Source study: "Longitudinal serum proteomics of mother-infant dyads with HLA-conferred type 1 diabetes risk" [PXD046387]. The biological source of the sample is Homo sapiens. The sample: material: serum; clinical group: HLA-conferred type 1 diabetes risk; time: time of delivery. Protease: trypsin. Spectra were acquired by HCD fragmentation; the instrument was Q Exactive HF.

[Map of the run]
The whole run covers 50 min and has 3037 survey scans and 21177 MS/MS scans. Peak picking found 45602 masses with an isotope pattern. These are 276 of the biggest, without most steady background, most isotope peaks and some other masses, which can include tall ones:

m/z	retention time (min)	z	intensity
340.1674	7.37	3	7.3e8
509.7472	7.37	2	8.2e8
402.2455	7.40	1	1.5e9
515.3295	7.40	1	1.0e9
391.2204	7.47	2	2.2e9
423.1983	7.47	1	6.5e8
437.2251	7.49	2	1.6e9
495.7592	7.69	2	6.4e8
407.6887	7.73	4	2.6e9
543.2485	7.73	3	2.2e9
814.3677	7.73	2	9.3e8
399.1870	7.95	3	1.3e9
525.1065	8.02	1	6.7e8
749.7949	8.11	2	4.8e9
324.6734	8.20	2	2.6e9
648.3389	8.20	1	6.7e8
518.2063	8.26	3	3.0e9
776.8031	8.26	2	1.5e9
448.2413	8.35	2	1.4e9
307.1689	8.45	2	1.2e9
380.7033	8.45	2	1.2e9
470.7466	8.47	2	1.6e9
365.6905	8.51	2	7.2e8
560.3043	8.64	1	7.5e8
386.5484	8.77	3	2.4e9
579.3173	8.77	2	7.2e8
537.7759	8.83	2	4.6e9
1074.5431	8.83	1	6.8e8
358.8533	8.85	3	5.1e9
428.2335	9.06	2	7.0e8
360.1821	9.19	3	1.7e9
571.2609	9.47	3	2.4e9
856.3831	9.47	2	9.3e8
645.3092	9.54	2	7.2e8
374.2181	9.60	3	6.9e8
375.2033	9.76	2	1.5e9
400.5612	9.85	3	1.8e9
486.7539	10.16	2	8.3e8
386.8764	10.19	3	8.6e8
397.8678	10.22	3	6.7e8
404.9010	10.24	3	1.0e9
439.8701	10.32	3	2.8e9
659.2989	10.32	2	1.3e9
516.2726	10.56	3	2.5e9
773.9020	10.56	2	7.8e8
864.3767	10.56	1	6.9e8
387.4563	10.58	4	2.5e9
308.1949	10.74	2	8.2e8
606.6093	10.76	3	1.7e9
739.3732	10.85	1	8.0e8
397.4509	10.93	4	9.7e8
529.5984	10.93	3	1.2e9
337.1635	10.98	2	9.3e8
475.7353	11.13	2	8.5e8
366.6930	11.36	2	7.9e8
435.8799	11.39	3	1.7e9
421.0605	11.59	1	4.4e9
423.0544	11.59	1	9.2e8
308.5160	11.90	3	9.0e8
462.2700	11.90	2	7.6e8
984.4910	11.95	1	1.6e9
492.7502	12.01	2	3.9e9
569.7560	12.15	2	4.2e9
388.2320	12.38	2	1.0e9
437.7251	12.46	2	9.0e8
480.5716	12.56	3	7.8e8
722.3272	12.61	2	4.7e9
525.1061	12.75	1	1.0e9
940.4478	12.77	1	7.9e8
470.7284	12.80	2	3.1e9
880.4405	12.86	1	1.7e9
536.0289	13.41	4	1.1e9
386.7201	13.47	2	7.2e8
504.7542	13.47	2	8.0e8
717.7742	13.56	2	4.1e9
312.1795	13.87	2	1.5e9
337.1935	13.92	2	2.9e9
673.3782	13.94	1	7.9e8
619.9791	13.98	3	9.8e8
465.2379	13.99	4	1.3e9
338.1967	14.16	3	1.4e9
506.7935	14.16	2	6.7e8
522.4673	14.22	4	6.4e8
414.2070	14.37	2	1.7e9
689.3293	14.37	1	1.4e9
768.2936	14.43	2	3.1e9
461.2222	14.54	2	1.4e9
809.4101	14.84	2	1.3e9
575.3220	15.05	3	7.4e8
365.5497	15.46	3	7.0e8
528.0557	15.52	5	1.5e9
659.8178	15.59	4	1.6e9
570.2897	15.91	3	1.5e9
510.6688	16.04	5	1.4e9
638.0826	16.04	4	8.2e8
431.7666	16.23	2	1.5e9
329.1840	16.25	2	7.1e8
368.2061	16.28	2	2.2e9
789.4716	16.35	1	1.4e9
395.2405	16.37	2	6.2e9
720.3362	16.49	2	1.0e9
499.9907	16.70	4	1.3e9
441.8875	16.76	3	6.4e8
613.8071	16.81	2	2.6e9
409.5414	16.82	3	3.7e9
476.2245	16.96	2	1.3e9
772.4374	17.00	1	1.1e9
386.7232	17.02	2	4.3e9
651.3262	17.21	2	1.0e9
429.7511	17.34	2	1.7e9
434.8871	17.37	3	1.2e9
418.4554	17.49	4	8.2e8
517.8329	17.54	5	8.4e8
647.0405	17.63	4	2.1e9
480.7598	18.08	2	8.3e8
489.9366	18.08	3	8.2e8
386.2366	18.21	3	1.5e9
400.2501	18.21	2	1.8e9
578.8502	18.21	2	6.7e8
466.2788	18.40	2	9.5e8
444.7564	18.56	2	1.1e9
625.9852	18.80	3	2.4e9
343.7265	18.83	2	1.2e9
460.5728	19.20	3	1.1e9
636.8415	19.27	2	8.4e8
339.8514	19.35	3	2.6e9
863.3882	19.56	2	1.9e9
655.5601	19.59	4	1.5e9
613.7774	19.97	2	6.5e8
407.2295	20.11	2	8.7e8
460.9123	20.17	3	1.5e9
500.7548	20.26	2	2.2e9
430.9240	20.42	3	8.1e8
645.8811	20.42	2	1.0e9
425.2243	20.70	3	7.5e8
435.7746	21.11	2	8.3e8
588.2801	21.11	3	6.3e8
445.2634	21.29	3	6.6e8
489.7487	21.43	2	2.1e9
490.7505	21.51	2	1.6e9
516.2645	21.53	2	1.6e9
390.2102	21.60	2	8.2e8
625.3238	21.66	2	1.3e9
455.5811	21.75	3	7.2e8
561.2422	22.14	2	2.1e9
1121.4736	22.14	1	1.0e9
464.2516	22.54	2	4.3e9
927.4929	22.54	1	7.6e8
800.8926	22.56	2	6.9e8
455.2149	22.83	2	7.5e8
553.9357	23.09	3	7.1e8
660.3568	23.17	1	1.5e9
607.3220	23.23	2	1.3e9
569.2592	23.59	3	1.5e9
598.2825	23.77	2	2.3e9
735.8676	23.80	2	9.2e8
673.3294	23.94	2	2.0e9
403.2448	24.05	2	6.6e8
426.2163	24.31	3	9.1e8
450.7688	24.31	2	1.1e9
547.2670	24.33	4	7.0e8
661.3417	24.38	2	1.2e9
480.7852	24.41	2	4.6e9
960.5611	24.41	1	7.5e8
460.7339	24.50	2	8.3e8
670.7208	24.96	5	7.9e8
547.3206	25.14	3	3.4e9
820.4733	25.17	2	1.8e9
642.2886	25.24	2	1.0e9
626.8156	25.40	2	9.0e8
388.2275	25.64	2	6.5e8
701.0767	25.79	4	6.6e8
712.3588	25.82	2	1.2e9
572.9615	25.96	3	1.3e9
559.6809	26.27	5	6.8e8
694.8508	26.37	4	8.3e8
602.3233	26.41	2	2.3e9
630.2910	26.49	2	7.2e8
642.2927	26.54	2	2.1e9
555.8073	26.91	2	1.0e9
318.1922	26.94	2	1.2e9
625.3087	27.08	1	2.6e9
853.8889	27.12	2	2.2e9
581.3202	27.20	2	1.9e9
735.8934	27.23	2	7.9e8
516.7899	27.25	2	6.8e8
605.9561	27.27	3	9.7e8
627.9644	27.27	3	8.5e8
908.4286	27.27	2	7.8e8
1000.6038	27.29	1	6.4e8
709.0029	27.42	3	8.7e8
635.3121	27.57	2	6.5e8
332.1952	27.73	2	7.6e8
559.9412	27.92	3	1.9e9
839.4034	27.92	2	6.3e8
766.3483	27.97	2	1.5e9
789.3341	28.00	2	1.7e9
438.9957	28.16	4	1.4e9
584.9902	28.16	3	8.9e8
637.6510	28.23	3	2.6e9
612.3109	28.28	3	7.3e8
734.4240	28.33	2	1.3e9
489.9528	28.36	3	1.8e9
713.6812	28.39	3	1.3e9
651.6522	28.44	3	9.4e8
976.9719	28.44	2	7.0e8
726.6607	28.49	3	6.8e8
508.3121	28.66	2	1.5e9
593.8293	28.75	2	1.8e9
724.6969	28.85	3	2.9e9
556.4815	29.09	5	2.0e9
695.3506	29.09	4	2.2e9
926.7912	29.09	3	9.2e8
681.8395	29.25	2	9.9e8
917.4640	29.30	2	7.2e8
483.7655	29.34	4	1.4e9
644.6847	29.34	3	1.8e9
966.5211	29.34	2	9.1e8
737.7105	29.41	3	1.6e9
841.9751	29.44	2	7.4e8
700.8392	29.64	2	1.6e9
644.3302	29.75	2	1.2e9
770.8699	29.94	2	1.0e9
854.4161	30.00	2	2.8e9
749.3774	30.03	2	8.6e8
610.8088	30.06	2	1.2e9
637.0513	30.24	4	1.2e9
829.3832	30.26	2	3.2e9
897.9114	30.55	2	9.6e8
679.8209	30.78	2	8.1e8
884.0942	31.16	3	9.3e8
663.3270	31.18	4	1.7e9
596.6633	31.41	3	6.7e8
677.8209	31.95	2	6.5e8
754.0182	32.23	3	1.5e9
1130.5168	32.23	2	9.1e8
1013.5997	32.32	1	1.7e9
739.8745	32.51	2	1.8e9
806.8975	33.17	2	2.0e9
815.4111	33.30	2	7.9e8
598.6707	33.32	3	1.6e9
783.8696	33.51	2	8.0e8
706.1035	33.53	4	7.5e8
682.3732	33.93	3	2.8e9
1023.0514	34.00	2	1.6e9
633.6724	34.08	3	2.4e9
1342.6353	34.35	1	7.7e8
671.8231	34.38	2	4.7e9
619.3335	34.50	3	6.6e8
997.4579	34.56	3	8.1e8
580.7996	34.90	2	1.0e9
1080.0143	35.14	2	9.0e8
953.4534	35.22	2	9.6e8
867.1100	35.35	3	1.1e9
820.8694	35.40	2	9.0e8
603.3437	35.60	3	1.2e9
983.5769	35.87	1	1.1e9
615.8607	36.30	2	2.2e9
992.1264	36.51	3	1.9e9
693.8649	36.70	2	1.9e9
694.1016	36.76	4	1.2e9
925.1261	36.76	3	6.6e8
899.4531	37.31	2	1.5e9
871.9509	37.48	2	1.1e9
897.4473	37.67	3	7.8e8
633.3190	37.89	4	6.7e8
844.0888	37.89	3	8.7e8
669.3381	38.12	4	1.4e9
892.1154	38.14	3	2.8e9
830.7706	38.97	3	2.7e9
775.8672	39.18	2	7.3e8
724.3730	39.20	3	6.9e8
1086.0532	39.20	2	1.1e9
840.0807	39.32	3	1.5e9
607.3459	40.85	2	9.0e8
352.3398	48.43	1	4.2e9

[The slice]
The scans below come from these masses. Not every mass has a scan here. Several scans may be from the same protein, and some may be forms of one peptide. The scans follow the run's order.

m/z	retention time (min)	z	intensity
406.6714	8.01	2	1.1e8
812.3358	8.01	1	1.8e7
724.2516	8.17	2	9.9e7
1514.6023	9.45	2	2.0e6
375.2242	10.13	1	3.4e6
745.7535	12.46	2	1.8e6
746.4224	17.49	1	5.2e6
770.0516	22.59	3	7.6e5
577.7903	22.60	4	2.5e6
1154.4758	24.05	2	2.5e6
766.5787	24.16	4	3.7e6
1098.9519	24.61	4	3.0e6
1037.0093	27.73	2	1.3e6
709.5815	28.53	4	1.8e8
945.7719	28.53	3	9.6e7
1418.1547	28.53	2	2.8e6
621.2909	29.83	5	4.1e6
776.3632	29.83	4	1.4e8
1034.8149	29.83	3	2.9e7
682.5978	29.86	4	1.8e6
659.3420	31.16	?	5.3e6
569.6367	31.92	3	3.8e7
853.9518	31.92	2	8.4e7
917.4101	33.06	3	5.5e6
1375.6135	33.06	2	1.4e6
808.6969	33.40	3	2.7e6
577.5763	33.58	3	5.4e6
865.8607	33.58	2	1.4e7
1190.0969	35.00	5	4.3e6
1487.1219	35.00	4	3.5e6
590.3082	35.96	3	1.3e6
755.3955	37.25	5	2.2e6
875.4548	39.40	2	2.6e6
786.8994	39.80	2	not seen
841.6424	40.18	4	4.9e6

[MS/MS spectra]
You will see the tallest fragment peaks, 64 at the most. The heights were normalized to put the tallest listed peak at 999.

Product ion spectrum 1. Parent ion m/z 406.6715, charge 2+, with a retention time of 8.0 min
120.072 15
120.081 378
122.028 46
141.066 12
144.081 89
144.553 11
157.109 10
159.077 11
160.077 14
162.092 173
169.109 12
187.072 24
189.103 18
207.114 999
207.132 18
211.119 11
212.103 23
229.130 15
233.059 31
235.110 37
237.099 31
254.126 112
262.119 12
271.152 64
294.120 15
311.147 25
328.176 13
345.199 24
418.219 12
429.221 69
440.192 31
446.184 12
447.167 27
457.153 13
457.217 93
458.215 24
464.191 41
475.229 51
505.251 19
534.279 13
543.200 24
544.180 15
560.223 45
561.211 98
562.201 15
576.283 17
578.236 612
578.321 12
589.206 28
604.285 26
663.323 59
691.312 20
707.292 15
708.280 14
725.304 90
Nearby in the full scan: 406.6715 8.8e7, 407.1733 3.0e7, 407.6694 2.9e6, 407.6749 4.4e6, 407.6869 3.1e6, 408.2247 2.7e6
Putative IDs:
1. SFGGQ[+0.9840]C[+57.0215]R	85%
2. something unlisted	15%
Peaks accounted for: a2 (207.114), y5 (578.236), imm(F) (120.081), y5-NH3 (561.211), y6 (725.304), y3 (464.191), b2 (235.110), y3-NH3 (447.167), int GQ[+0.9840] (187.072), y6-NH3 (708.280), y3-H2O (446.184), int FGG (262.119), int GQ[+0.9840]-CO (159.077), y1-H2O (157.109)

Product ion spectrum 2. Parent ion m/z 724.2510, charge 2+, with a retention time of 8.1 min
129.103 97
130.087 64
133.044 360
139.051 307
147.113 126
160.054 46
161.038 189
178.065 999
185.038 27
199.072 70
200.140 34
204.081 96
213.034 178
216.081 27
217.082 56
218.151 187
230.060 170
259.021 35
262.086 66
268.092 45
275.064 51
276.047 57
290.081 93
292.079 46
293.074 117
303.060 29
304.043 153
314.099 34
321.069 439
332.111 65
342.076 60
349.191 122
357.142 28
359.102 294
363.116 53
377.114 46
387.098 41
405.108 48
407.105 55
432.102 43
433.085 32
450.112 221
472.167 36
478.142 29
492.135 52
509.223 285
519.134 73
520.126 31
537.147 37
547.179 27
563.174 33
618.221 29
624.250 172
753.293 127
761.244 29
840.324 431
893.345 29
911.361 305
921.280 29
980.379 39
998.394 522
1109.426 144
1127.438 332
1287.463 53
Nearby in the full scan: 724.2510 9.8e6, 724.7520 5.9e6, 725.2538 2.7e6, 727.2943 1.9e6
Putative IDs:
1. C[+57.0215]C[+57.0215]ESASEDC[+57.0215]MAK	99%
Peaks accounted for: y9 (998.394), b2 (321.069), y7 (840.324), a1 (133.044), y10 (1127.438), y8 (911.361), int C[+57.0215]ES-H2O (359.102), y4 (509.223), b3 (450.112), y2 (218.151), y5 (624.250), y10-H2O (1109.426), y6 (753.293), y1 (147.113), y3 (349.191), a2 (293.074), y1-H2O (129.103), int C[+57.0215]E (290.081), b4-H2O (519.134), int ES-H2O (199.072), int C[+57.0215]E-CO (262.086), int SED (332.111), y1-NH3 (130.087), int ES (217.082), int DC[+57.0215]M (407.105), y11 (1287.463), int C[+57.0215]MA (363.116), int EDC[+57.0215] (405.108), int C[+57.0215]ES (377.114), int C[+57.0215]M (292.079), b3-H2O (432.102), int EDC[+57.0215]-H2O (387.098), y9-H2O (980.379), b4 (537.147), int SED-H2O (314.099), y2-H2O (200.140), b8-H2O (921.280), b2-H2O (303.060), y8-H2O (893.345), int DC[+57.0215]MA (478.142)

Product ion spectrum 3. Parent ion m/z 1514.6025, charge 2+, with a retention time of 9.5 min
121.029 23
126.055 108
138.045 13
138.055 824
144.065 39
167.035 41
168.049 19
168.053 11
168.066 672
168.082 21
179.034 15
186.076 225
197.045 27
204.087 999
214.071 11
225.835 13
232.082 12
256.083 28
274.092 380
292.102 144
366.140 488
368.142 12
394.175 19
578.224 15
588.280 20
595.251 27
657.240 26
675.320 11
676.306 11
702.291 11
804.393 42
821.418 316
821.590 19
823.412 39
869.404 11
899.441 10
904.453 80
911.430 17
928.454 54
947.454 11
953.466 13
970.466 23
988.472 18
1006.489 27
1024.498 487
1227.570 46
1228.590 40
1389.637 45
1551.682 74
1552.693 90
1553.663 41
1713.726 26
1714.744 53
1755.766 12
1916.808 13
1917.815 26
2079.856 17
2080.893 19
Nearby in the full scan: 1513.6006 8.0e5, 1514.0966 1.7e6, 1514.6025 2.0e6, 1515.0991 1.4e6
Putative IDs:
1. LISN[+2204.7724]C[+57.0215]SK picked at isotope +2	90%
Peaks accounted for: HexNAc (204.087), HexNAc fragment (138.055), HexNAc-2H2O (168.066), HexHexNAc (366.140), Y1 (1024.498), NeuAc-H2O (274.092), Y0 (821.418), HexNAc-H2O (186.076), NeuAc (292.102), Y4 13C (1552.693), Y4 (1551.682), Y2 (1227.570), Y3 (1389.637), HexNAc fragment (144.065), y5 (595.251), HexHexNAcNeuAc (657.240), Y5 (1713.726), b5 (588.280), y3 (394.175), y5-NH3 (578.224), b6 (675.320)

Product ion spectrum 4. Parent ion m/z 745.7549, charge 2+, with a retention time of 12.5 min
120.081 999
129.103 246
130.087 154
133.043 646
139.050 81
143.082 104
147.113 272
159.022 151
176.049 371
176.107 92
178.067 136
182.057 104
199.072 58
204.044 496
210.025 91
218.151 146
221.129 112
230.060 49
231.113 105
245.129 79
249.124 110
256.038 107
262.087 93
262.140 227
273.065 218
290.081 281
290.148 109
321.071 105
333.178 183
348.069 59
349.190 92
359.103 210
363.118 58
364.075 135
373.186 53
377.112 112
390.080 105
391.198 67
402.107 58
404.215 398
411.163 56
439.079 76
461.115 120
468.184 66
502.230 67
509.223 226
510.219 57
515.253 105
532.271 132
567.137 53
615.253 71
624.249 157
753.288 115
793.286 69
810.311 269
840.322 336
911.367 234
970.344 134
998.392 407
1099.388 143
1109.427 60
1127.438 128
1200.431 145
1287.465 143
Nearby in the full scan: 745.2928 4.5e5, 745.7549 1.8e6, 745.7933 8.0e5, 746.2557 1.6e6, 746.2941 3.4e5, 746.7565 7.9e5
Against scan 2, this peptide measures about 43.01 Da heavier. The peaks in common include scan 2's y4, y5, y6, y7, y8, y9, y10 and y11. Moved by the same mass: that scan's b2 to 364.075.
Putative IDs:
1. [+43.0058]-C[+57.0215]C[+57.0215]ESASEDC[+57.0215]MAK	90%
Peaks accounted for: imm(C(cam)) (133.043), b1 (204.044), y9 (998.392), a1 (176.049), y7 (840.322), y1 (147.113), y1-H2O (129.103), y8 (911.367), y4 (509.223), int C[+57.0215]ES-H2O (359.103), y5 (624.249), y1-NH3 (130.087), y2 (218.151), y11 (1287.465), b2 (364.075), y10 (1127.438), y6 (753.288), int C[+57.0215]ES (377.112), y3 (349.190), y10-H2O (1109.427), int C[+57.0215]MA (363.118)

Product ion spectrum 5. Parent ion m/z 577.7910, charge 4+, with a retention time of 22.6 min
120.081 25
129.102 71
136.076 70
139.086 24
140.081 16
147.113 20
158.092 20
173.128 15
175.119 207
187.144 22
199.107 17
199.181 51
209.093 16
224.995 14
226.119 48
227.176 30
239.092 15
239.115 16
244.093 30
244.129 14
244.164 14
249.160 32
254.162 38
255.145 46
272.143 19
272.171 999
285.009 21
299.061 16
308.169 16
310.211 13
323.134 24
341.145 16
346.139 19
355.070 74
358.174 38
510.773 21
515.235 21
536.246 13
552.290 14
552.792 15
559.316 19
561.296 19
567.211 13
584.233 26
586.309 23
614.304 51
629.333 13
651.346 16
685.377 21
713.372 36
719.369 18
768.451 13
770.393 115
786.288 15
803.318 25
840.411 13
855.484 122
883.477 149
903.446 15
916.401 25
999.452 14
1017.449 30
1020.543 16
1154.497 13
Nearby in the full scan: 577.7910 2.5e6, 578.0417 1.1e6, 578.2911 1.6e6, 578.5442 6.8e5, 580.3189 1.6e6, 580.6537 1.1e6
Putative IDs:
1. DRGWVVGIHTISDQDNKDPR	99%
Peaks accounted for: y2 (272.171), y1 (175.119), b8 (883.477), a8 (855.484), b7 (770.393), b5 (614.304), y2-NH3 (255.145), y2-H2O (254.162), int DNK (358.174), b6 (713.372), int DQ (244.093), a5 (586.309), b4 (515.235), b9^2 (510.773), a6 (685.377), y1-NH3 (158.092), b10^2 (561.296), int HT (239.115), int GIH (308.169), b9 (1020.543), b10-H2O^2 13C (552.792), b10-H2O^2 (552.290), int KD (244.129), b15^2 (840.411), y5 (629.333)

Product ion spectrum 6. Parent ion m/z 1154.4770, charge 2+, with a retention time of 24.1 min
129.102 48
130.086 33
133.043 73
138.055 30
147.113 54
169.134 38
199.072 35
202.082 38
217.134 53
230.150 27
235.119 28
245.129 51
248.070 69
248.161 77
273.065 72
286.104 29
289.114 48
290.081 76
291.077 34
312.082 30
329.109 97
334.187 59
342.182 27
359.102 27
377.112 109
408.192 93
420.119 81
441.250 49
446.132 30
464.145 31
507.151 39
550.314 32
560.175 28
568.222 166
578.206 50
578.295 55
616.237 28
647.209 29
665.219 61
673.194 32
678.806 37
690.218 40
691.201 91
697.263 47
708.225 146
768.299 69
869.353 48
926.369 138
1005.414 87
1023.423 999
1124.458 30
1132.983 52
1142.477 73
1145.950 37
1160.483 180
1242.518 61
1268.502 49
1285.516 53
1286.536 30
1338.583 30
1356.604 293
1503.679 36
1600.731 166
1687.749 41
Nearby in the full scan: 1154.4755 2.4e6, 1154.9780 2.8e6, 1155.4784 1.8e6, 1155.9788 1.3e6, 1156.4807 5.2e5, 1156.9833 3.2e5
Putative IDs:
1. [+43.0058]-SC[+57.0215]ESNSPFPVHPGTAEC[+57.0215]C[+57.0215]TK	50%
2. something unlisted	50%
Peaks accounted for: y9 (1023.423), y12 (1356.604), y10 (1160.483), y4 (568.222), y14 (1600.731), b6 (708.225), y8 (926.369), int C[+57.0215]ES (377.112), y3 (408.192), b6-NH3 (691.201), y9-H2O (1005.414), b3 (420.119), y2 (248.161), int C[+57.0215]E (290.081), imm(C(cam)) (133.043), y10-H2O (1142.477), b2-H2O (273.065), y6 (768.299), y11-NH3 (1242.518), int PVH (334.187), y1 (147.113), int PF-CO (217.134), int PF (245.129), int PFPV (441.250), b11-NH3 (1268.502), y1-H2O (129.102), y7 (869.353), int SNS (289.114), y5 (697.263), y15 (1687.749), b6-H2O (690.218), b4 (507.151), int SN (202.082), y12^2 (678.806), y13 (1503.679), b2 (291.077), y1-NH3 (130.086), y12-H2O (1338.583), int PGTAEC[+57.0215] (616.237), int HP (235.119), int PFP (342.182), y2-H2O (230.150), int C[+57.0215]ES-H2O (359.102)

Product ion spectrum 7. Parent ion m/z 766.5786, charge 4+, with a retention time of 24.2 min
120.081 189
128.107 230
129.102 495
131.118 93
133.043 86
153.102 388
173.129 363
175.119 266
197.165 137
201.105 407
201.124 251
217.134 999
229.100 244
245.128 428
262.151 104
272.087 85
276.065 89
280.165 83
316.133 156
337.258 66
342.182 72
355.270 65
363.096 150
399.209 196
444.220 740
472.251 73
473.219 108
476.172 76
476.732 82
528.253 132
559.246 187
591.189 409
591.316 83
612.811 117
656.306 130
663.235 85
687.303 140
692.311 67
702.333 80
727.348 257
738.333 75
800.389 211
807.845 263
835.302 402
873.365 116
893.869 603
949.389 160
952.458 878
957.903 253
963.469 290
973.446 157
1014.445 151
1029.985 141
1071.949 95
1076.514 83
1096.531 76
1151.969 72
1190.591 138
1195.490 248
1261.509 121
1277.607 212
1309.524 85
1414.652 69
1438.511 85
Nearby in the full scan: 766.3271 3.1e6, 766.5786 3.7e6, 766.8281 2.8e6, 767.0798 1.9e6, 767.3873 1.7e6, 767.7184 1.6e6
Putative IDs:
1. VTPFPMSC[+57.0215]DLQGDC[+57.0215]AC[+57.0215]RDPQAQEHSR picked at isotope +1	99%
Peaks accounted for: y8 (952.458), y15^2 (893.869), y2-NH3 (245.128), int PMSC[+57.0215]D (591.189), int PM-CO (201.105), a2 (173.129), y1 (175.119), y13^2 (807.845), y6 (727.348), y16^2 (957.903), b2 (201.124), y20^2 (1195.490), int PM (229.100), y3 (399.209), imm(F) (120.081), y16-NH3^2 (949.389), int PMS (316.133), y17^2 (1014.445), int SC[+57.0215]D (363.096), y4 (528.253), y5 (656.306), y22^3 (873.365), int PFPM (473.219), y2 (262.151), y18^2 (1071.949), int C[+57.0215]D (276.065), imm(C(cam)) (133.043), y22^2 (1309.524), b3-H2O (280.165), y8^2 (476.732), int PFP (342.182), y19^2 (1151.969), y11^2 (692.311)

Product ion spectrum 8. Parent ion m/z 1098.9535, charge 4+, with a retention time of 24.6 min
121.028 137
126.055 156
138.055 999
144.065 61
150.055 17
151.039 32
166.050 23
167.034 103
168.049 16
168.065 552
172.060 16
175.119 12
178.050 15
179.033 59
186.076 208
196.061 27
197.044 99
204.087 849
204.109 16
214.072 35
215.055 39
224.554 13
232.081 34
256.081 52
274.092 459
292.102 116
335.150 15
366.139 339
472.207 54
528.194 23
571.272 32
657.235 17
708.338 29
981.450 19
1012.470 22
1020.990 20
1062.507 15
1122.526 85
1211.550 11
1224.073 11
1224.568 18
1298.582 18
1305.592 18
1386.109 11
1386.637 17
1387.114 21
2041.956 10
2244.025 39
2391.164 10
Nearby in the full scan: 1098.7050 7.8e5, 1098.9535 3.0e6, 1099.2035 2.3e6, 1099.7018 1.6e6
Putative IDs:
1. LSDLSINSTEC[+57.0215]LHVHC[+57.0215]R plus an N-glycan near 2352 Da; its composition is open	90%
Peaks accounted for: HexNAc fragment (138.055), HexNAc (204.087), HexNAc-2H2O (168.065), NeuAc-H2O (274.092), HexHexNAc (366.139), HexNAc-H2O (186.076), NeuAc (292.102), Y1^2 (1122.526), HexNAc fragment (144.065), y3 (472.207), Y1 (2244.025), y4 (571.272), y5 (708.338), Hex2HexNAc (528.194), Y0^2 (1020.990), y7 (981.450), y10 (1298.582), Y2^2 13C (1224.568), HexHexNAcNeuAc (657.235), y2 (335.150), y1 (175.119), y9 (1211.550), Y4^2 (1386.109), Y2^2 (1224.073)

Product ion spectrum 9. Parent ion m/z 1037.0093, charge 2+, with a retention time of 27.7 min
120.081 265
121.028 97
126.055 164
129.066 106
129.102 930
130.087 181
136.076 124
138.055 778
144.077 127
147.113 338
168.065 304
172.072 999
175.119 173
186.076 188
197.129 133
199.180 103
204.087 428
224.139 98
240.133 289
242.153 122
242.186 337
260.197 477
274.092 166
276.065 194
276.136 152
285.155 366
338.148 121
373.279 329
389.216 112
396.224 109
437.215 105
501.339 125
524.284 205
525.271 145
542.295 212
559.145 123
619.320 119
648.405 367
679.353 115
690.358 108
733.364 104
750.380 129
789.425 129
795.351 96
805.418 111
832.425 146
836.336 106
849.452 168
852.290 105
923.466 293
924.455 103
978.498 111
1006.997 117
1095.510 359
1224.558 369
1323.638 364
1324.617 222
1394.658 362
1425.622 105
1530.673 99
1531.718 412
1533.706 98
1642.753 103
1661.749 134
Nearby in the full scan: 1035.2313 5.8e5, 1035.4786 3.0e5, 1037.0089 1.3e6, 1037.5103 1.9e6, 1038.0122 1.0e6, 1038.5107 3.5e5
Putative IDs:
1. [+43.0058]-QLKEHAVEGDC[+57.0215]DFQLLK	80%
2. QLK[+43.0058]EHAVEGDC[+57.0215]DFQLLK	10%
Peaks accounted for (top candidate): b1 (172.072), y1-H2O (129.102), y2 (260.197), y13 (1531.718), y10 (1224.558), y5 (648.405), b2 (285.155), y11 (1323.638), y12 (1394.658), y9 (1095.510), y1 (147.113), y2-H2O (242.186), y3 (373.279), y7 (923.466), imm(F) (120.081), b4 (542.295), b4-H2O (524.284), int DC[+57.0215] (276.065), y1-NH3 (130.087), b7 (849.452), int FQ (276.136), b7-NH3 (832.425), b4-NH3 (525.271), b6 (750.380), a1 (144.077), y4 (501.339), int EHA (338.148), b5 (679.353), int FQL (389.216), b8 (978.498), b3-NH3 (396.224), int EHAV (437.215), b12 (1425.622), b6-NH3 (733.364), y14-H2O (1642.753)

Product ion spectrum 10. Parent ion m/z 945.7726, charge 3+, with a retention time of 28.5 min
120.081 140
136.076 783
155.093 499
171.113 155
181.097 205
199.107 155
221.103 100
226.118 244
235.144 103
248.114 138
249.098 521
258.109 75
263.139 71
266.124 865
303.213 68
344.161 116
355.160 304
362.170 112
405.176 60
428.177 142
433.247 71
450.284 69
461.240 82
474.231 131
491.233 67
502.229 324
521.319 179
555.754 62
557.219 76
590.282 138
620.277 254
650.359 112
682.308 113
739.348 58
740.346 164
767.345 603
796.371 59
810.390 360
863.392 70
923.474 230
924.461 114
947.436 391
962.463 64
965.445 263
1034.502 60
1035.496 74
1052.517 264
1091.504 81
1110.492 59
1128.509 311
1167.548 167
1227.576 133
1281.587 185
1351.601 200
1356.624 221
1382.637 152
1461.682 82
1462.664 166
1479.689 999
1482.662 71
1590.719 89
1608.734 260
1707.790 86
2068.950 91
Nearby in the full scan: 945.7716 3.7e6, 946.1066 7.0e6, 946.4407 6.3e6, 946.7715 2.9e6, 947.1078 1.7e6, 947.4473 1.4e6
Putative IDs:
1. HQPQEFPTYVEPTNDEIC[+57.0215]EAFRK	99%
Peaks accounted for: y12 (1479.689), b2 (266.124), imm(Y) (136.076), b6 (767.345), b2-NH3 (249.098), b8-H2O (947.436), y6 (810.390), int PQEF (502.229), b9 (1128.509), int PQE (355.160), y8 (1052.517), b8 (965.445), y13 (1608.734), b5 (620.277), int QP (226.118), y7 (923.474), b11 (1356.624), int PT-H2O (181.097), y10 (1281.587), y4 (521.319), y9 (1167.548), y12-NH3 (1462.664), y12^2 (740.346), int PT-CO (171.113), int PT (199.107), y11 (1382.637), int PTND (428.177), imm(F) (120.081), b2-H2O (248.114), int PTYVE (590.282), b10 (1227.576), int PTY-H2O (344.161), int PTY (362.170), y5 (650.359), int YV-CO (235.144), y17 (2068.950), y13-H2O (1590.719), y14 (1707.790), int PTYV (461.240), y12-H2O (1461.682), int PTNDE (557.219), int QE (258.109), y8-NH3 (1035.496), int YV (263.139), y3 (450.284), y2 (303.213), b4 (491.233), b9-H2O^2 (555.754), y8-H2O (1034.502), int QEF (405.176), b9-H2O (1110.492), a6 (739.348)

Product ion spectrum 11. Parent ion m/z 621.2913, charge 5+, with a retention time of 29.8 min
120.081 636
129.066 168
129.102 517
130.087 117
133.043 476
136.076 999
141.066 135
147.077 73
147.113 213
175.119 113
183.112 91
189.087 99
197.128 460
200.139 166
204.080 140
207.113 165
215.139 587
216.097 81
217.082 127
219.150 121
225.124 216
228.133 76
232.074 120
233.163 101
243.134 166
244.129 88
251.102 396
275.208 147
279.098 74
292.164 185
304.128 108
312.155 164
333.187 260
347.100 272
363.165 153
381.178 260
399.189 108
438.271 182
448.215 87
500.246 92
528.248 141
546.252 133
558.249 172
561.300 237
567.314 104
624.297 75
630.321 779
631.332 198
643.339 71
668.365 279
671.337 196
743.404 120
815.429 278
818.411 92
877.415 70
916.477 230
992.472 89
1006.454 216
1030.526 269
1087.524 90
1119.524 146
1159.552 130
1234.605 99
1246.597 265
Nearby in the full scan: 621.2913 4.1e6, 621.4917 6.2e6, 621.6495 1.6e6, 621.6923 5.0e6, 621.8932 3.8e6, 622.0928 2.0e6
Putative IDs:
1. ELSSFIDKGQELC[+57.0215]ADYSENTFTEYKK	90%
Peaks accounted for: imm(Y) (136.076), imm(F) (120.081), a2 (215.139), y1-H2O (129.102), imm(C(cam)) (133.043), int YS (251.102), y5 (668.365), y6 (815.429), int C[+57.0215]AD (347.100), y8 (1030.526), y10 (1246.597), y7 (916.477), b2-H2O (225.124), y1 (147.113), int YK (292.164), y3 (438.271), b2 (243.134), b3-H2O (312.155), int NTF (363.165), y2 (275.208), int C[+57.0215]A-CO (204.080), b5-H2O (546.252), int SE (217.082), int C[+57.0215]A (232.074), y1-NH3 (130.087), b4-H2O (399.189), y4 (567.314), b11 (1234.605), int SE-CO (189.087), int DK (244.129), int NT (216.097), int DY (279.098)

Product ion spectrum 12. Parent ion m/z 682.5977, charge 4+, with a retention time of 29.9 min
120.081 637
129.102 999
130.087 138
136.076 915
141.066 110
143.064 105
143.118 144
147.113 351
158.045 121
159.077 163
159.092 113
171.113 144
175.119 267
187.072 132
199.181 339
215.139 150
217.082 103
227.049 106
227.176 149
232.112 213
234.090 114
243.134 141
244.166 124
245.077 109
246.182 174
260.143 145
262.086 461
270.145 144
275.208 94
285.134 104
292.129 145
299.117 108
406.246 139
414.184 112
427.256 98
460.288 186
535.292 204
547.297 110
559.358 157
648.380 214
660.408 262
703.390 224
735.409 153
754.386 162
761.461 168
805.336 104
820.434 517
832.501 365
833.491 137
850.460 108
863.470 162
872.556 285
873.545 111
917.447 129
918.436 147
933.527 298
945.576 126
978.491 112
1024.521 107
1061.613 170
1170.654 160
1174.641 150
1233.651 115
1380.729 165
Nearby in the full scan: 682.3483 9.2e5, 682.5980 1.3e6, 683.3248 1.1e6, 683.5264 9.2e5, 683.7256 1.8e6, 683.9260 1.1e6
Putative IDs:
1. IIFHENYNAGTYQNDIALIEMKK picked at isotope +2	98%
Peaks accounted for: y1-H2O (129.102), imm(Y) (136.076), imm(F) (120.081), y7 (832.501), y1 (147.113), a2 (199.181), y5 (648.380), y4 (535.292), y6 (761.461), b6 (754.386), y10 (1174.641), b2 (227.176), y3 (406.246), y1-NH3 (130.087), b7 (917.447), y8 (945.576), int ALIE (427.256), y2 (275.208)

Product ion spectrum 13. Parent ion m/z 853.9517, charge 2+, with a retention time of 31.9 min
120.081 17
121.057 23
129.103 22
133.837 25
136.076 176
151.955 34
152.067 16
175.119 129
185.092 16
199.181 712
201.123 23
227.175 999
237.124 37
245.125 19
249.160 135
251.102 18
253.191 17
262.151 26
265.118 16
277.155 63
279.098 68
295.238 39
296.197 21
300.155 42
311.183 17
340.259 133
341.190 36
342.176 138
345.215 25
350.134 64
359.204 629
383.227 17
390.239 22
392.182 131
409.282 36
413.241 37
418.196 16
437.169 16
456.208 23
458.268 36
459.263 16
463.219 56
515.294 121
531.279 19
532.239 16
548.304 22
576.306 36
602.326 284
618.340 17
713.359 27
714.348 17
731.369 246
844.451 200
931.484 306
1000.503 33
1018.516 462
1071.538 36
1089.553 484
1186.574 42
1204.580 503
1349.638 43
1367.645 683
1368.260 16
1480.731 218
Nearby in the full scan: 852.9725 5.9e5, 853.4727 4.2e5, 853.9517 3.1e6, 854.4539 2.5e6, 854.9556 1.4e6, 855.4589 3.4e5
Putative IDs:
1. LLIYDASSLESGVPSR	99%
Peaks accounted for: b2 (227.175), a2 (199.181), y13 (1367.645), y3 (359.204), y12 (1204.580), y11 (1089.553), y10 (1018.516), y9 (931.484), y6 (602.326), y7 (731.369), y14 (1480.731), y8 (844.451), imm(Y) (136.076), y3-NH3 (342.176), int IY-CO (249.160), b3 (340.259), int IYD (392.182), y1 (175.119), y5 (515.294), int YD (279.098), int YDA (350.134), int IY (277.155), int IYDA (463.219), y13-H2O (1349.638), y12-H2O (1186.574), y4 (458.268), y11-H2O (1071.538), y3-H2O (341.190), y10-H2O (1000.503), y7-H2O (713.359), y2 (262.151), int SL (201.123), int LIY (390.239), y2-NH3 (245.125), int YD-CO (251.102), y7-NH3 (714.348), int PS (185.092), int YDAS (437.169)

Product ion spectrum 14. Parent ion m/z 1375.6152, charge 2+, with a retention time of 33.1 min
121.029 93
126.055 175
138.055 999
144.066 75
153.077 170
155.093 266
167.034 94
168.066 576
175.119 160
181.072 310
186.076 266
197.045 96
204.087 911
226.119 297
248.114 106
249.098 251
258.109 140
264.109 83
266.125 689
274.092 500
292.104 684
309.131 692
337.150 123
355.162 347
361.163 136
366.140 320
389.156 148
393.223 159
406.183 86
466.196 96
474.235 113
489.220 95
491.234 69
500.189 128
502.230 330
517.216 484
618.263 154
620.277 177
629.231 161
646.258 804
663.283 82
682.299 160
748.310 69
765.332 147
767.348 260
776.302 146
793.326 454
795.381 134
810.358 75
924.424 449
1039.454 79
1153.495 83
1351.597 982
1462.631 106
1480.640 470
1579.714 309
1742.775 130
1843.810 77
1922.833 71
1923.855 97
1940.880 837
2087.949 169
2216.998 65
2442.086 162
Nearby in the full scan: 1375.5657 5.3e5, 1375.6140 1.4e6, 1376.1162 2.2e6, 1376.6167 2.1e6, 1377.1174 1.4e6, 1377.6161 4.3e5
Putative IDs:
1. [+43.0058]-HQPQEFPTYVEPTNDEIC[+57.0215]EAFR	90%
Peaks accounted for: y11 (1351.597), y16 (1940.880), b5-NH3 (646.258), b2 (309.131), b2-NH3 (292.104), b4-NH3 (517.216), y12 (1480.640), b6-NH3 (793.326), y7 (924.424), int PQE (355.162), int PQEF (502.230), b1 (181.072), y13 (1579.714), int QP (226.119), a1 (153.077), y17 (2087.949), y20 (2442.086), y1 (175.119), y5 (682.299), y3 (393.223), b3-NH3 (389.156), int QE (258.109), y6 (795.381), y14 (1742.775), int PQE-H2O (337.150), y12-H2O (1462.631), y16-NH3 (1923.855), b3 (406.183), y9 (1153.495), b5 (663.283), y8 (1039.454), y15 (1843.810), b6 (810.358), y18 (2216.998)

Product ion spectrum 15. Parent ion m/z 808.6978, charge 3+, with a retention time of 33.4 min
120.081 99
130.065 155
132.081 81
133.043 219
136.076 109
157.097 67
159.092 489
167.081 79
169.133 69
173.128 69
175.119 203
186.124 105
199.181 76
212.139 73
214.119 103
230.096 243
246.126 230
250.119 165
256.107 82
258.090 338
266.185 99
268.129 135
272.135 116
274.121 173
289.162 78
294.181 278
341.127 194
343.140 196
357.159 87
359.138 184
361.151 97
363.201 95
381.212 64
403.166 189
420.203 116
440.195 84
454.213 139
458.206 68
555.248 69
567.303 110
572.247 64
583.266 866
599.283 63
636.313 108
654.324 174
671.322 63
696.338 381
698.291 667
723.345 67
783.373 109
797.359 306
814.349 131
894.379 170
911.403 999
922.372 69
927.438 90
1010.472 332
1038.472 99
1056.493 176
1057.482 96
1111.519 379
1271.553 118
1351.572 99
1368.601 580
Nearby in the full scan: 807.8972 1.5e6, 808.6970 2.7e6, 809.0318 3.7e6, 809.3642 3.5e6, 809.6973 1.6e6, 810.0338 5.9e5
Putative IDs:
1. WSSPPVC[+57.0215]LEPC[+57.0215]TVNVDYMNR	99%
Peaks accounted for: y7 (911.403), y4 (583.266), y5 (698.291), y11 (1368.601), imm(W) (159.092), int PPVC[+57.0215]LE (696.338), y9 (1111.519), int PC[+57.0215] (258.090), y8 (1010.472), y6 (797.359), int PPV (294.181), int PC[+57.0215]-CO (230.096), a2 (246.126), imm(C(cam)) (133.043), y1 (175.119), b3-H2O (343.140), int PC[+57.0215]T-H2O (341.127), int C[+57.0215]LE (403.166), int PC[+57.0215]T (359.138), b6 (654.324), b2 (274.121), y7-NH3 (894.379), int PPVC[+57.0215] (454.213), b7 (814.349), y10 (1271.553), y3 (420.203), y2-NH3 (272.135), imm(Y) (136.076), b6-H2O (636.313), int VN-CO (186.124), int VN (214.119), b9-H2O (1038.472), y11-NH3 (1351.572), b3 (361.151), b8 (927.438), int PVC[+57.0215] (357.159), b4-H2O (440.195), b2-H2O (256.107), y2 (289.162), b4 (458.206), int PC[+57.0215]TVN (572.247), int SPPV (381.212), int PC[+57.0215]TVNV (671.322), int PVC[+57.0215]LE (599.283)

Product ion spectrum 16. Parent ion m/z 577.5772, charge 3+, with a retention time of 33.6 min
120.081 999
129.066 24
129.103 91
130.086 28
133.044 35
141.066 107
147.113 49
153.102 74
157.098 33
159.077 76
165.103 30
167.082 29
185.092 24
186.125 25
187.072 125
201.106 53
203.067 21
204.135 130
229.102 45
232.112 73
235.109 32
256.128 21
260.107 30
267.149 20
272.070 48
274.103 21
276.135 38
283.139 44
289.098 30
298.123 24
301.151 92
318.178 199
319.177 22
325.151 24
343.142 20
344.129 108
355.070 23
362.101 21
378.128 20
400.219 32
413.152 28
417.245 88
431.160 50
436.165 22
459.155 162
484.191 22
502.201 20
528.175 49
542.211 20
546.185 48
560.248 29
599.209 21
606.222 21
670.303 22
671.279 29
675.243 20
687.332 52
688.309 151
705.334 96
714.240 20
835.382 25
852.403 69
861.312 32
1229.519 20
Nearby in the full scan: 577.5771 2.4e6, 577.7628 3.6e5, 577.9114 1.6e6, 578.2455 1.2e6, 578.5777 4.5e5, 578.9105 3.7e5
Putative IDs:
1. ADSPMDDFFQC[+57.0215]VNGK	99%
Peaks accounted for: imm(F) (120.081), y3 (318.178), int PMDD (459.155), y6-NH3 (688.309), y2 (204.135), b2 (187.072), int PMD (344.129), y6 (705.334), y3-NH3 (301.151), y1-H2O (129.103), y4 (417.245), a2 (159.077), int C[+57.0215]V-CO (232.112), y7 (852.403), int PM-CO (201.106), int DSPM (431.160), y1 (147.113), int PM (229.102), int FQ (276.135), imm(C(cam)) (133.044), int SP-CO (157.098), b8-H2O (861.312), y4-NH3 (400.219), int QC[+57.0215] (289.098), int C[+57.0215]V (260.107), int SP-H2O (167.082), y5-NH3 (560.248), y1-NH3 (130.086), y2-H2O (186.125), y7-NH3 (835.382), int SP (185.092), int FQC[+57.0215] (436.165), b5-H2O (484.191), int DS (203.067), b3 (274.103), b6-H2O (599.209), int PMDDF (606.222), int MDD (362.101), b5 (502.201), b7-H2O (714.240), int DDF (378.128), y10 (1229.519)

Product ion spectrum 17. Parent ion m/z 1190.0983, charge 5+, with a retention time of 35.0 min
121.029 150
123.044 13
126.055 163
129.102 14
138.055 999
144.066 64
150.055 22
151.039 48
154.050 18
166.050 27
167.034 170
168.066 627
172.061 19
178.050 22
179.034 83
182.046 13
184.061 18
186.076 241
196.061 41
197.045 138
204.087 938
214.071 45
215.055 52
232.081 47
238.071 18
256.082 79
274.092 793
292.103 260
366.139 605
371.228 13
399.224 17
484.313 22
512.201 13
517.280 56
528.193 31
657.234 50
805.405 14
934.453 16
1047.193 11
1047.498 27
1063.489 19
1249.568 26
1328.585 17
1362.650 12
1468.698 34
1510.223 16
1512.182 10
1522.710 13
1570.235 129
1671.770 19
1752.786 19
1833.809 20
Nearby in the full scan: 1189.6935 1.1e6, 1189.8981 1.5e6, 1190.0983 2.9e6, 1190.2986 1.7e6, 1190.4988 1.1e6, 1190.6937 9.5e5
Putative IDs:
1. LKELPGVC[+57.0215]NETMMALWEEC[+57.0215]KPC[+57.0215]LK, glycosylated (about 3010 Da of glycan, composition uncertain)	90%
Peaks accounted for: HexNAc fragment (138.055), HexNAc (204.087), HexNAc-2H2O (168.066), HexHexNAc (366.139), HexNAc-H2O (186.076), Y1^2 (1570.235), HexNAc fragment (144.066), y4 (517.280), Y0^2 (1468.698), Hex2HexNAc (528.193), y9 (1249.568), b4 (484.313), Y2^2 (1671.770), y8 (1063.489), Y3^2 (1752.786), y7 (934.453), y1-H2O (129.102), y6 (805.405), b3 (371.228), HexHexNAcFuc (512.201), y10 (1362.650)

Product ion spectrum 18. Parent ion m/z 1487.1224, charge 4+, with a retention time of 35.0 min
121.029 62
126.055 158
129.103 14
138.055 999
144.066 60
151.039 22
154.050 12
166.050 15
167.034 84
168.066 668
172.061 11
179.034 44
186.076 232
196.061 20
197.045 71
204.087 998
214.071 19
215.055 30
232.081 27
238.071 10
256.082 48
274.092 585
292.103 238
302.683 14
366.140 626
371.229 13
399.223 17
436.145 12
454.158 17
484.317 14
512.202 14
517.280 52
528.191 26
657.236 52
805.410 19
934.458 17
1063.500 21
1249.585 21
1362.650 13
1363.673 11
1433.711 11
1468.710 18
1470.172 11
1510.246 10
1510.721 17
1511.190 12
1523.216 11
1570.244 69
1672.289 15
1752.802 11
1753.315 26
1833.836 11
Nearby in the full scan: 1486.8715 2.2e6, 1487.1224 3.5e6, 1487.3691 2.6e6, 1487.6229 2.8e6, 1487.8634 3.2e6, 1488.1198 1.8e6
Putative IDs:
1. LKELPGVC[+57.0215]N[+3007.0580]ETMMALWEEC[+57.0215]KPC[+57.0215]LK picked at isotope +2	90%
Peaks accounted for: HexNAc fragment (138.055), HexNAc (204.087), HexNAc-2H2O (168.066), HexHexNAc (366.140), NeuAc-H2O (274.092), NeuAc (292.103), HexNAc-H2O (186.076), Y1^2 (1570.244), HexNAc fragment (144.066), HexHexNAcNeuAc (657.236), y4 (517.280), Y3^2 13C (1753.315), Hex2HexNAc (528.191), y9 (1249.585), y8 (1063.500), y6 (805.410), Y0^2 (1468.710), y7 (934.458), y1-H2O (129.103), HexHexNAcFuc (512.202), b4 (484.317), y10 (1362.650), b3 (371.229), Y4^2 (1833.836), Y3^2 (1752.802), y11 (1433.711)

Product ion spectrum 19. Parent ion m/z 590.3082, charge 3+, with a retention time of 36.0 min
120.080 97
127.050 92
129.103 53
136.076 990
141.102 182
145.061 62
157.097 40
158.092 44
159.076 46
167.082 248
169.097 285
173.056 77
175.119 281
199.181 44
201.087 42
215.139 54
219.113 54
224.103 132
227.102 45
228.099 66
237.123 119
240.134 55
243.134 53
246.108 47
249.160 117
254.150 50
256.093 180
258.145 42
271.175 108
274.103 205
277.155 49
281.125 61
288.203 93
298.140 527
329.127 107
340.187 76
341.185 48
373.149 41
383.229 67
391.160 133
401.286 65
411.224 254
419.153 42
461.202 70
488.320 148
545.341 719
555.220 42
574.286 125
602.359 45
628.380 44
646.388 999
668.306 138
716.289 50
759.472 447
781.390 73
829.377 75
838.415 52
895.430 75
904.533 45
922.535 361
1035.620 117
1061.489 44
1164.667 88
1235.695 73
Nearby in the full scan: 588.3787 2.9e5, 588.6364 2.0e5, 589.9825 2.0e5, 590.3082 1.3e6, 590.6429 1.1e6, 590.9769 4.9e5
Putative IDs:
1. GDTYPAELYITGSILR	99%
Peaks accounted for: y6 (646.388), imm(Y) (136.076), y5 (545.341), int PAE (298.140), y7 (759.472), y8 (922.535), int PA (169.097), y1 (175.119), int PAEL (411.224), b3 (274.103), int PA-CO (141.102), b3-H2O (256.093), y4 (488.320), int PAELY (574.286), y9 (1035.620), int LY-CO (249.160), y2-NH3 (271.175), y2 (288.203), y10 (1164.667), b2 (173.056), b8-H2O (829.377), y11 (1235.695), int YPAE (461.202), y3 (401.286), a2 (145.061), int GSI-H2O (240.134), int IT (215.139), int EL (243.134), b7-H2O (716.289), int LY (277.155), a3 (246.108), int TG (159.076), y8-H2O (904.533), y6-H2O (628.380), y1-NH3 (158.092), b4-H2O (419.153), int GSI (258.145), int AE (201.087)

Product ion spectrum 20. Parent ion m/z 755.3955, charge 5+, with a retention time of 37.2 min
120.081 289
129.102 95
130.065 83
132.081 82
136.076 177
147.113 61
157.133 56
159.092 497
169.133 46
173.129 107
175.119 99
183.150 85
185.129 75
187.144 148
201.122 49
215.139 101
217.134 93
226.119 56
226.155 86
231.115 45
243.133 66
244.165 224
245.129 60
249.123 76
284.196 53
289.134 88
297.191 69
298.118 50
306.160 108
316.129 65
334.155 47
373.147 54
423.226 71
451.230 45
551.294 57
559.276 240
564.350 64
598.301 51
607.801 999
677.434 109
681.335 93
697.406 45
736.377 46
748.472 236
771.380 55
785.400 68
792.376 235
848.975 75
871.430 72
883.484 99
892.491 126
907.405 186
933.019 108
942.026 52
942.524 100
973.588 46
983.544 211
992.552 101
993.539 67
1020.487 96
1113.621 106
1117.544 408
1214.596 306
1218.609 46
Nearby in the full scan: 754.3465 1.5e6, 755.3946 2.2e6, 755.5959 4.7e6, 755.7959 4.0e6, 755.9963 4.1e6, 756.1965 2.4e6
Putative IDs:
1. KPAPVALAPQVLGHTTDSVTLEWFPPIDGHFFER	99%
Peaks accounted for: y10^2 (607.801), imm(W) (159.092), y9 (1117.544), y10 (1214.596), imm(F) (120.081), y9^2 (559.276), b8 (748.472), y6 (792.376), b20-H2O^2 (983.544), y7 (907.405), int TL-CO (187.144), b18^2 (892.491), b7 (677.434), int WF-CO (306.160), b19-H2O^2 (933.019), int VT-CO (173.129), b22^2 (1113.621), b20^2 (992.552), int TL (215.139), b19^2 13C (942.524), b18-H2O^2 (883.484), y1 (175.119), y8 (1020.487), y11^2 (681.335), int FP-CO (217.134), b2 (226.155), b17^2 (848.975), int AL (185.129), int PPID (423.226), b3 (297.191), int LE (243.133), int EW (316.129), b6 (564.350), int FP (245.129), int AL-CO (157.133), y3^2 (226.119), int VAL (284.196), b19^2 (942.026), y4 (598.301), int EW-H2O (298.118), int VT (201.122), int WF (334.155), b10 (973.588), y3 (451.230)

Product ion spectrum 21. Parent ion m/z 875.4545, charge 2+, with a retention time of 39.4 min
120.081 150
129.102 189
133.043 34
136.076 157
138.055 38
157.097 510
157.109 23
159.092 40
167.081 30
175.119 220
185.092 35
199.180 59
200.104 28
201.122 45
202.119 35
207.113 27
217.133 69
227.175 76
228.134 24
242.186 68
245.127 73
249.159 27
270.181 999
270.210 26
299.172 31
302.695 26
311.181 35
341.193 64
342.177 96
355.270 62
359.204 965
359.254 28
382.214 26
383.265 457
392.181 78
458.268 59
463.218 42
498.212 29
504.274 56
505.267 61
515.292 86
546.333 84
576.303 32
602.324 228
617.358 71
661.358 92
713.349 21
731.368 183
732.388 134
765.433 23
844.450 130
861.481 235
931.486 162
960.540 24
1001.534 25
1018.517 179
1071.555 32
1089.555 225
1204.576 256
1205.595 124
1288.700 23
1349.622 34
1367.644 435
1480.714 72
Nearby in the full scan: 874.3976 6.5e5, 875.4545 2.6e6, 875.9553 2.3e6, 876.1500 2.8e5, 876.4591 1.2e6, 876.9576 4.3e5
Relative to scan 13, the neutral mass is about 43.01 Da heavier. Recurring here: that scan's y7, y8, y9, y10, y11, y12, y13 and y14. Shifted by that mass: scan 13's b2 to 270.181, b3 to 383.265.
Putative IDs:
1. [+43.0058]-LLIYDASSLESGVPSR	90%
Peaks accounted for: b2 (270.181), y3 (359.204), b1 (157.097), b3 (383.265), y13 (1367.644), y12 (1204.576), y6 (602.324), y11 (1089.555), y1 (175.119), a1 (129.102), y7 (731.368), y10 (1018.517), y9 (931.486), imm(Y) (136.076), b6 (732.388), y8 (844.450), y3-NH3 (342.177), b5 (661.358), y5 (515.292), b4 (546.333), int IYD (392.181), int LI (227.175), y2-NH3 (245.127), y14 (1480.714), a2 (242.186), y3-H2O (341.193), a3 (355.270), int LIYD (505.267), y4 (458.268), int LI-CO (199.180), int SL (201.122), int IYDA (463.218), int PS (185.092), y13-H2O (1349.622), y11-H2O (1071.555), int PS-H2O (167.081), b9-H2O (1001.534), y1-H2O (157.109), y7-H2O (713.349)

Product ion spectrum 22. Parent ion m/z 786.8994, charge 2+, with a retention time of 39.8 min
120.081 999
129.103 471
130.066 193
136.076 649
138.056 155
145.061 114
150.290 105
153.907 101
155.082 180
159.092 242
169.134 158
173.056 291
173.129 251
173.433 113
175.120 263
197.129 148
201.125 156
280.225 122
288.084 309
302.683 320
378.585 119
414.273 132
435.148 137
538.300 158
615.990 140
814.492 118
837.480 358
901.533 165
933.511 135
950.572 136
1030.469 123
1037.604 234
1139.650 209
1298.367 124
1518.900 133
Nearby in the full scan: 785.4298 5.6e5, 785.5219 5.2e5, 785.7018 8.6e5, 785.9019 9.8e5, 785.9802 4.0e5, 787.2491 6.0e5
Putative IDs:
1. [+43.0058]-EDFTSLSLVLYSR	90%
Peaks accounted for: imm(F) (120.081), imm(Y) (136.076), y7 (837.480), b2 (288.084), b1 (173.056), y1 (175.120), int SL-CO (173.129), y9 (1037.604), y4 (538.300), int SL (201.125), b3 (435.148), y8 (950.572), a1 (145.061)

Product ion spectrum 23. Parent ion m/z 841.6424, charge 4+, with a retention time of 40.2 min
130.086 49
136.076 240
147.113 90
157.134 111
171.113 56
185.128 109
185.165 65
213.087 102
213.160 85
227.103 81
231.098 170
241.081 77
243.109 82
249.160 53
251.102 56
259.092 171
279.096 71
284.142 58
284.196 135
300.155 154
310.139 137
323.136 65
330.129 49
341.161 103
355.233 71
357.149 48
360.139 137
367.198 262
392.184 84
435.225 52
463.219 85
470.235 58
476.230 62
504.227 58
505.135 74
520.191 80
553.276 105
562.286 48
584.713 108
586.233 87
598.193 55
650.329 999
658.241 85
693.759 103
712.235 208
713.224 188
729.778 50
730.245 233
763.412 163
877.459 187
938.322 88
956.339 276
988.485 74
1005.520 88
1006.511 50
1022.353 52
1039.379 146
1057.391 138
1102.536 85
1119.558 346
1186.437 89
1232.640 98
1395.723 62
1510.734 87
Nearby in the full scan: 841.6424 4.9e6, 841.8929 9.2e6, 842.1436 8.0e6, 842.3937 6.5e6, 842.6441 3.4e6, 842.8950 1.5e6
Putative IDs:
1. QPNC[+57.0215]DDPETEEAALVAIDYINQNLPWGYK	99%
Peaks accounted for: y5 (650.329), y9 (1119.558), b8 (956.339), y3 (367.198), imm(Y) (136.076), b6 (730.245), b6-H2O (712.235), b6-NH3 (713.224), y7 (877.459), int EE (259.092), int ET (231.098), y6 (763.412), int AID (300.155), b9-H2O (1039.379), b9 (1057.391), int ETE (360.139), int ALV (284.196), int AL-CO (157.134), int AL (185.128), y4 (553.276), int PWG (341.161), int DP (213.087), y10 (1232.640), y1 (147.113), b10 (1186.437), b8-H2O (938.322), y8 (1005.520), int PETEE (586.233), y12 (1510.734), int AIDY (463.219), y9-NH3 (1102.536), int LV (213.160), int IDY (392.184), int NQ (243.109), int PE (227.103), int EE-H2O (241.081), int NC[+57.0215]DD (505.135), y8-NH3 (988.485), int AALV (355.233), int DY (279.096), int LV-CO (185.165), b3-NH3 (323.136), y11 (1395.723), int INQN (470.235), int PW (284.142), int PWGY (504.227), int DY-CO (251.102), int VA (171.113), b5-NH3 (598.193), y1-NH3 (130.086), int EEA (330.129), int NQN (357.149)

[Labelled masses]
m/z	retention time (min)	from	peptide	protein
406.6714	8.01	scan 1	SFGGQ[+0.9840]C[+57.0215]R	C7
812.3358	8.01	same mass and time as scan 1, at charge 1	SFGGQ[+0.9840]C[+57.0215]R	C7
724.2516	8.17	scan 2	C[+57.0215]C[+57.0215]ESASEDC[+57.0215]MAK	GC
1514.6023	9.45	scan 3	LISN[+2204.7724]C[+57.0215]SK picked at isotope +2	CFI (or a close relative)
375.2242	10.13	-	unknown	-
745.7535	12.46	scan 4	[+43.0058]-C[+57.0215]C[+57.0215]ESASEDC[+57.0215]MAK	GC
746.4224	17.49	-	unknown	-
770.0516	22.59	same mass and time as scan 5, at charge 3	DRGWVVGIHTISDQDNKDPR	PAPPA
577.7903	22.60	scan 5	DRGWVVGIHTISDQDNKDPR	PAPPA
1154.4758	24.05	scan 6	[+43.0058]-SC[+57.0215]ESNSPFPVHPGTAEC[+57.0215]C[+57.0215]TK (uncertain)	GC, if the peptide is right
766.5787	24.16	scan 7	VTPFPMSC[+57.0215]DLQGDC[+57.0215]AC[+57.0215]RDPQAQEHSR picked at isotope +1	PAPPA
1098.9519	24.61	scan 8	LSDLSINSTEC[+57.0215]LHVHC[+57.0215]R plus an N-glycan near 2352 Da; its composition is open	CFI
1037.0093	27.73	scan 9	[+43.0058]-QLKEHAVEGDC[+57.0215]DFQLLK (site uncertain)	AHSG
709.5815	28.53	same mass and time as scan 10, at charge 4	HQPQEFPTYVEPTNDEIC[+57.0215]EAFRK	GC
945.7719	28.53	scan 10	HQPQEFPTYVEPTNDEIC[+57.0215]EAFRK	GC
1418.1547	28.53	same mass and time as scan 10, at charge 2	HQPQEFPTYVEPTNDEIC[+57.0215]EAFRK	GC
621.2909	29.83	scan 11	ELSSFIDKGQELC[+57.0215]ADYSENTFTEYKK	GC
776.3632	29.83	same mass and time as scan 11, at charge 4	ELSSFIDKGQELC[+57.0215]ADYSENTFTEYKK	GC
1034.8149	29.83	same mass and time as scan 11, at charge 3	ELSSFIDKGQELC[+57.0215]ADYSENTFTEYKK	GC
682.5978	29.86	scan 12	IIFHENYNAGTYQNDIALIEMKK picked at isotope +2	CFI
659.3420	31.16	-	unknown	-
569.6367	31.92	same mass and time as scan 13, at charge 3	LLIYDASSLESGVPSR	IGKV1D-13
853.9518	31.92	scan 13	LLIYDASSLESGVPSR	IGKV1D-13
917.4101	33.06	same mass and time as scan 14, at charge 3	[+43.0058]-HQPQEFPTYVEPTNDEIC[+57.0215]EAFR	GC
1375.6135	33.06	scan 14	[+43.0058]-HQPQEFPTYVEPTNDEIC[+57.0215]EAFR	GC
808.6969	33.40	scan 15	WSSPPVC[+57.0215]LEPC[+57.0215]TVNVDYMNR	F13B
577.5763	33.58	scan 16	ADSPMDDFFQC[+57.0215]VNGK	CFI
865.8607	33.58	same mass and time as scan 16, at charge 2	ADSPMDDFFQC[+57.0215]VNGK	CFI
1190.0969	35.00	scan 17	LKELPGVC[+57.0215]NETMMALWEEC[+57.0215]KPC[+57.0215]LK with an N-glycan of about 3010 Da, composition not settled	CLU
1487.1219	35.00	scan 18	LKELPGVC[+57.0215]N[+3007.0580]ETMMALWEEC[+57.0215]KPC[+57.0215]LK picked at isotope +2	CLU
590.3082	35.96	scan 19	GDTYPAELYITGSILR	F13B
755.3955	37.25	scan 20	KPAPVALAPQVLGHTTDSVTLEWFPPIDGHFFER	PAPPA
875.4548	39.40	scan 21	[+43.0058]-LLIYDASSLESGVPSR	IGKV1D-13
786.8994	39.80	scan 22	[+43.0058]-EDFTSLSLVLYSR	GC
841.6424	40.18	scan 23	QPNC[+57.0215]DDPETEEAALVAIDYINQNLPWGYK	AHSG

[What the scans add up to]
- Scans 2, 4, 10, 11, 14 and 22: 5 peptides of Vitamin D-binding protein (GC, P02774). These scans cover residues 38-50, 128-150, 265-276 and 395-420 of its 474 residues. Scan 6 may belong here too.
- Scans 3, 8, 12 and 16: 4 peptides of Complement factor I (CFI, P05156). These scans cover residues 171-187, 219-233, 415-437 and 491-497 of its 583 residues. 1 of the peptides could also come from a close relative.
- Scans 5, 7 and 20: 3 peptides of Pappalysin-1 (PAPPA, Q13219). These scans cover residues 150-169, 671-704 and 1593-1618 of its 1627 residues.
- Scans 9 and 23: 2 peptides of Alpha-2-HS-glycoprotein (AHSG, P02765). These scans cover residues 29-57 and 104-120 of its 367 residues.
- Scans 15 and 19: 2 peptides of Coagulation factor XIII B chain (F13B, P05160). These scans cover residues 444-463 and 618-633 of its 661 residues.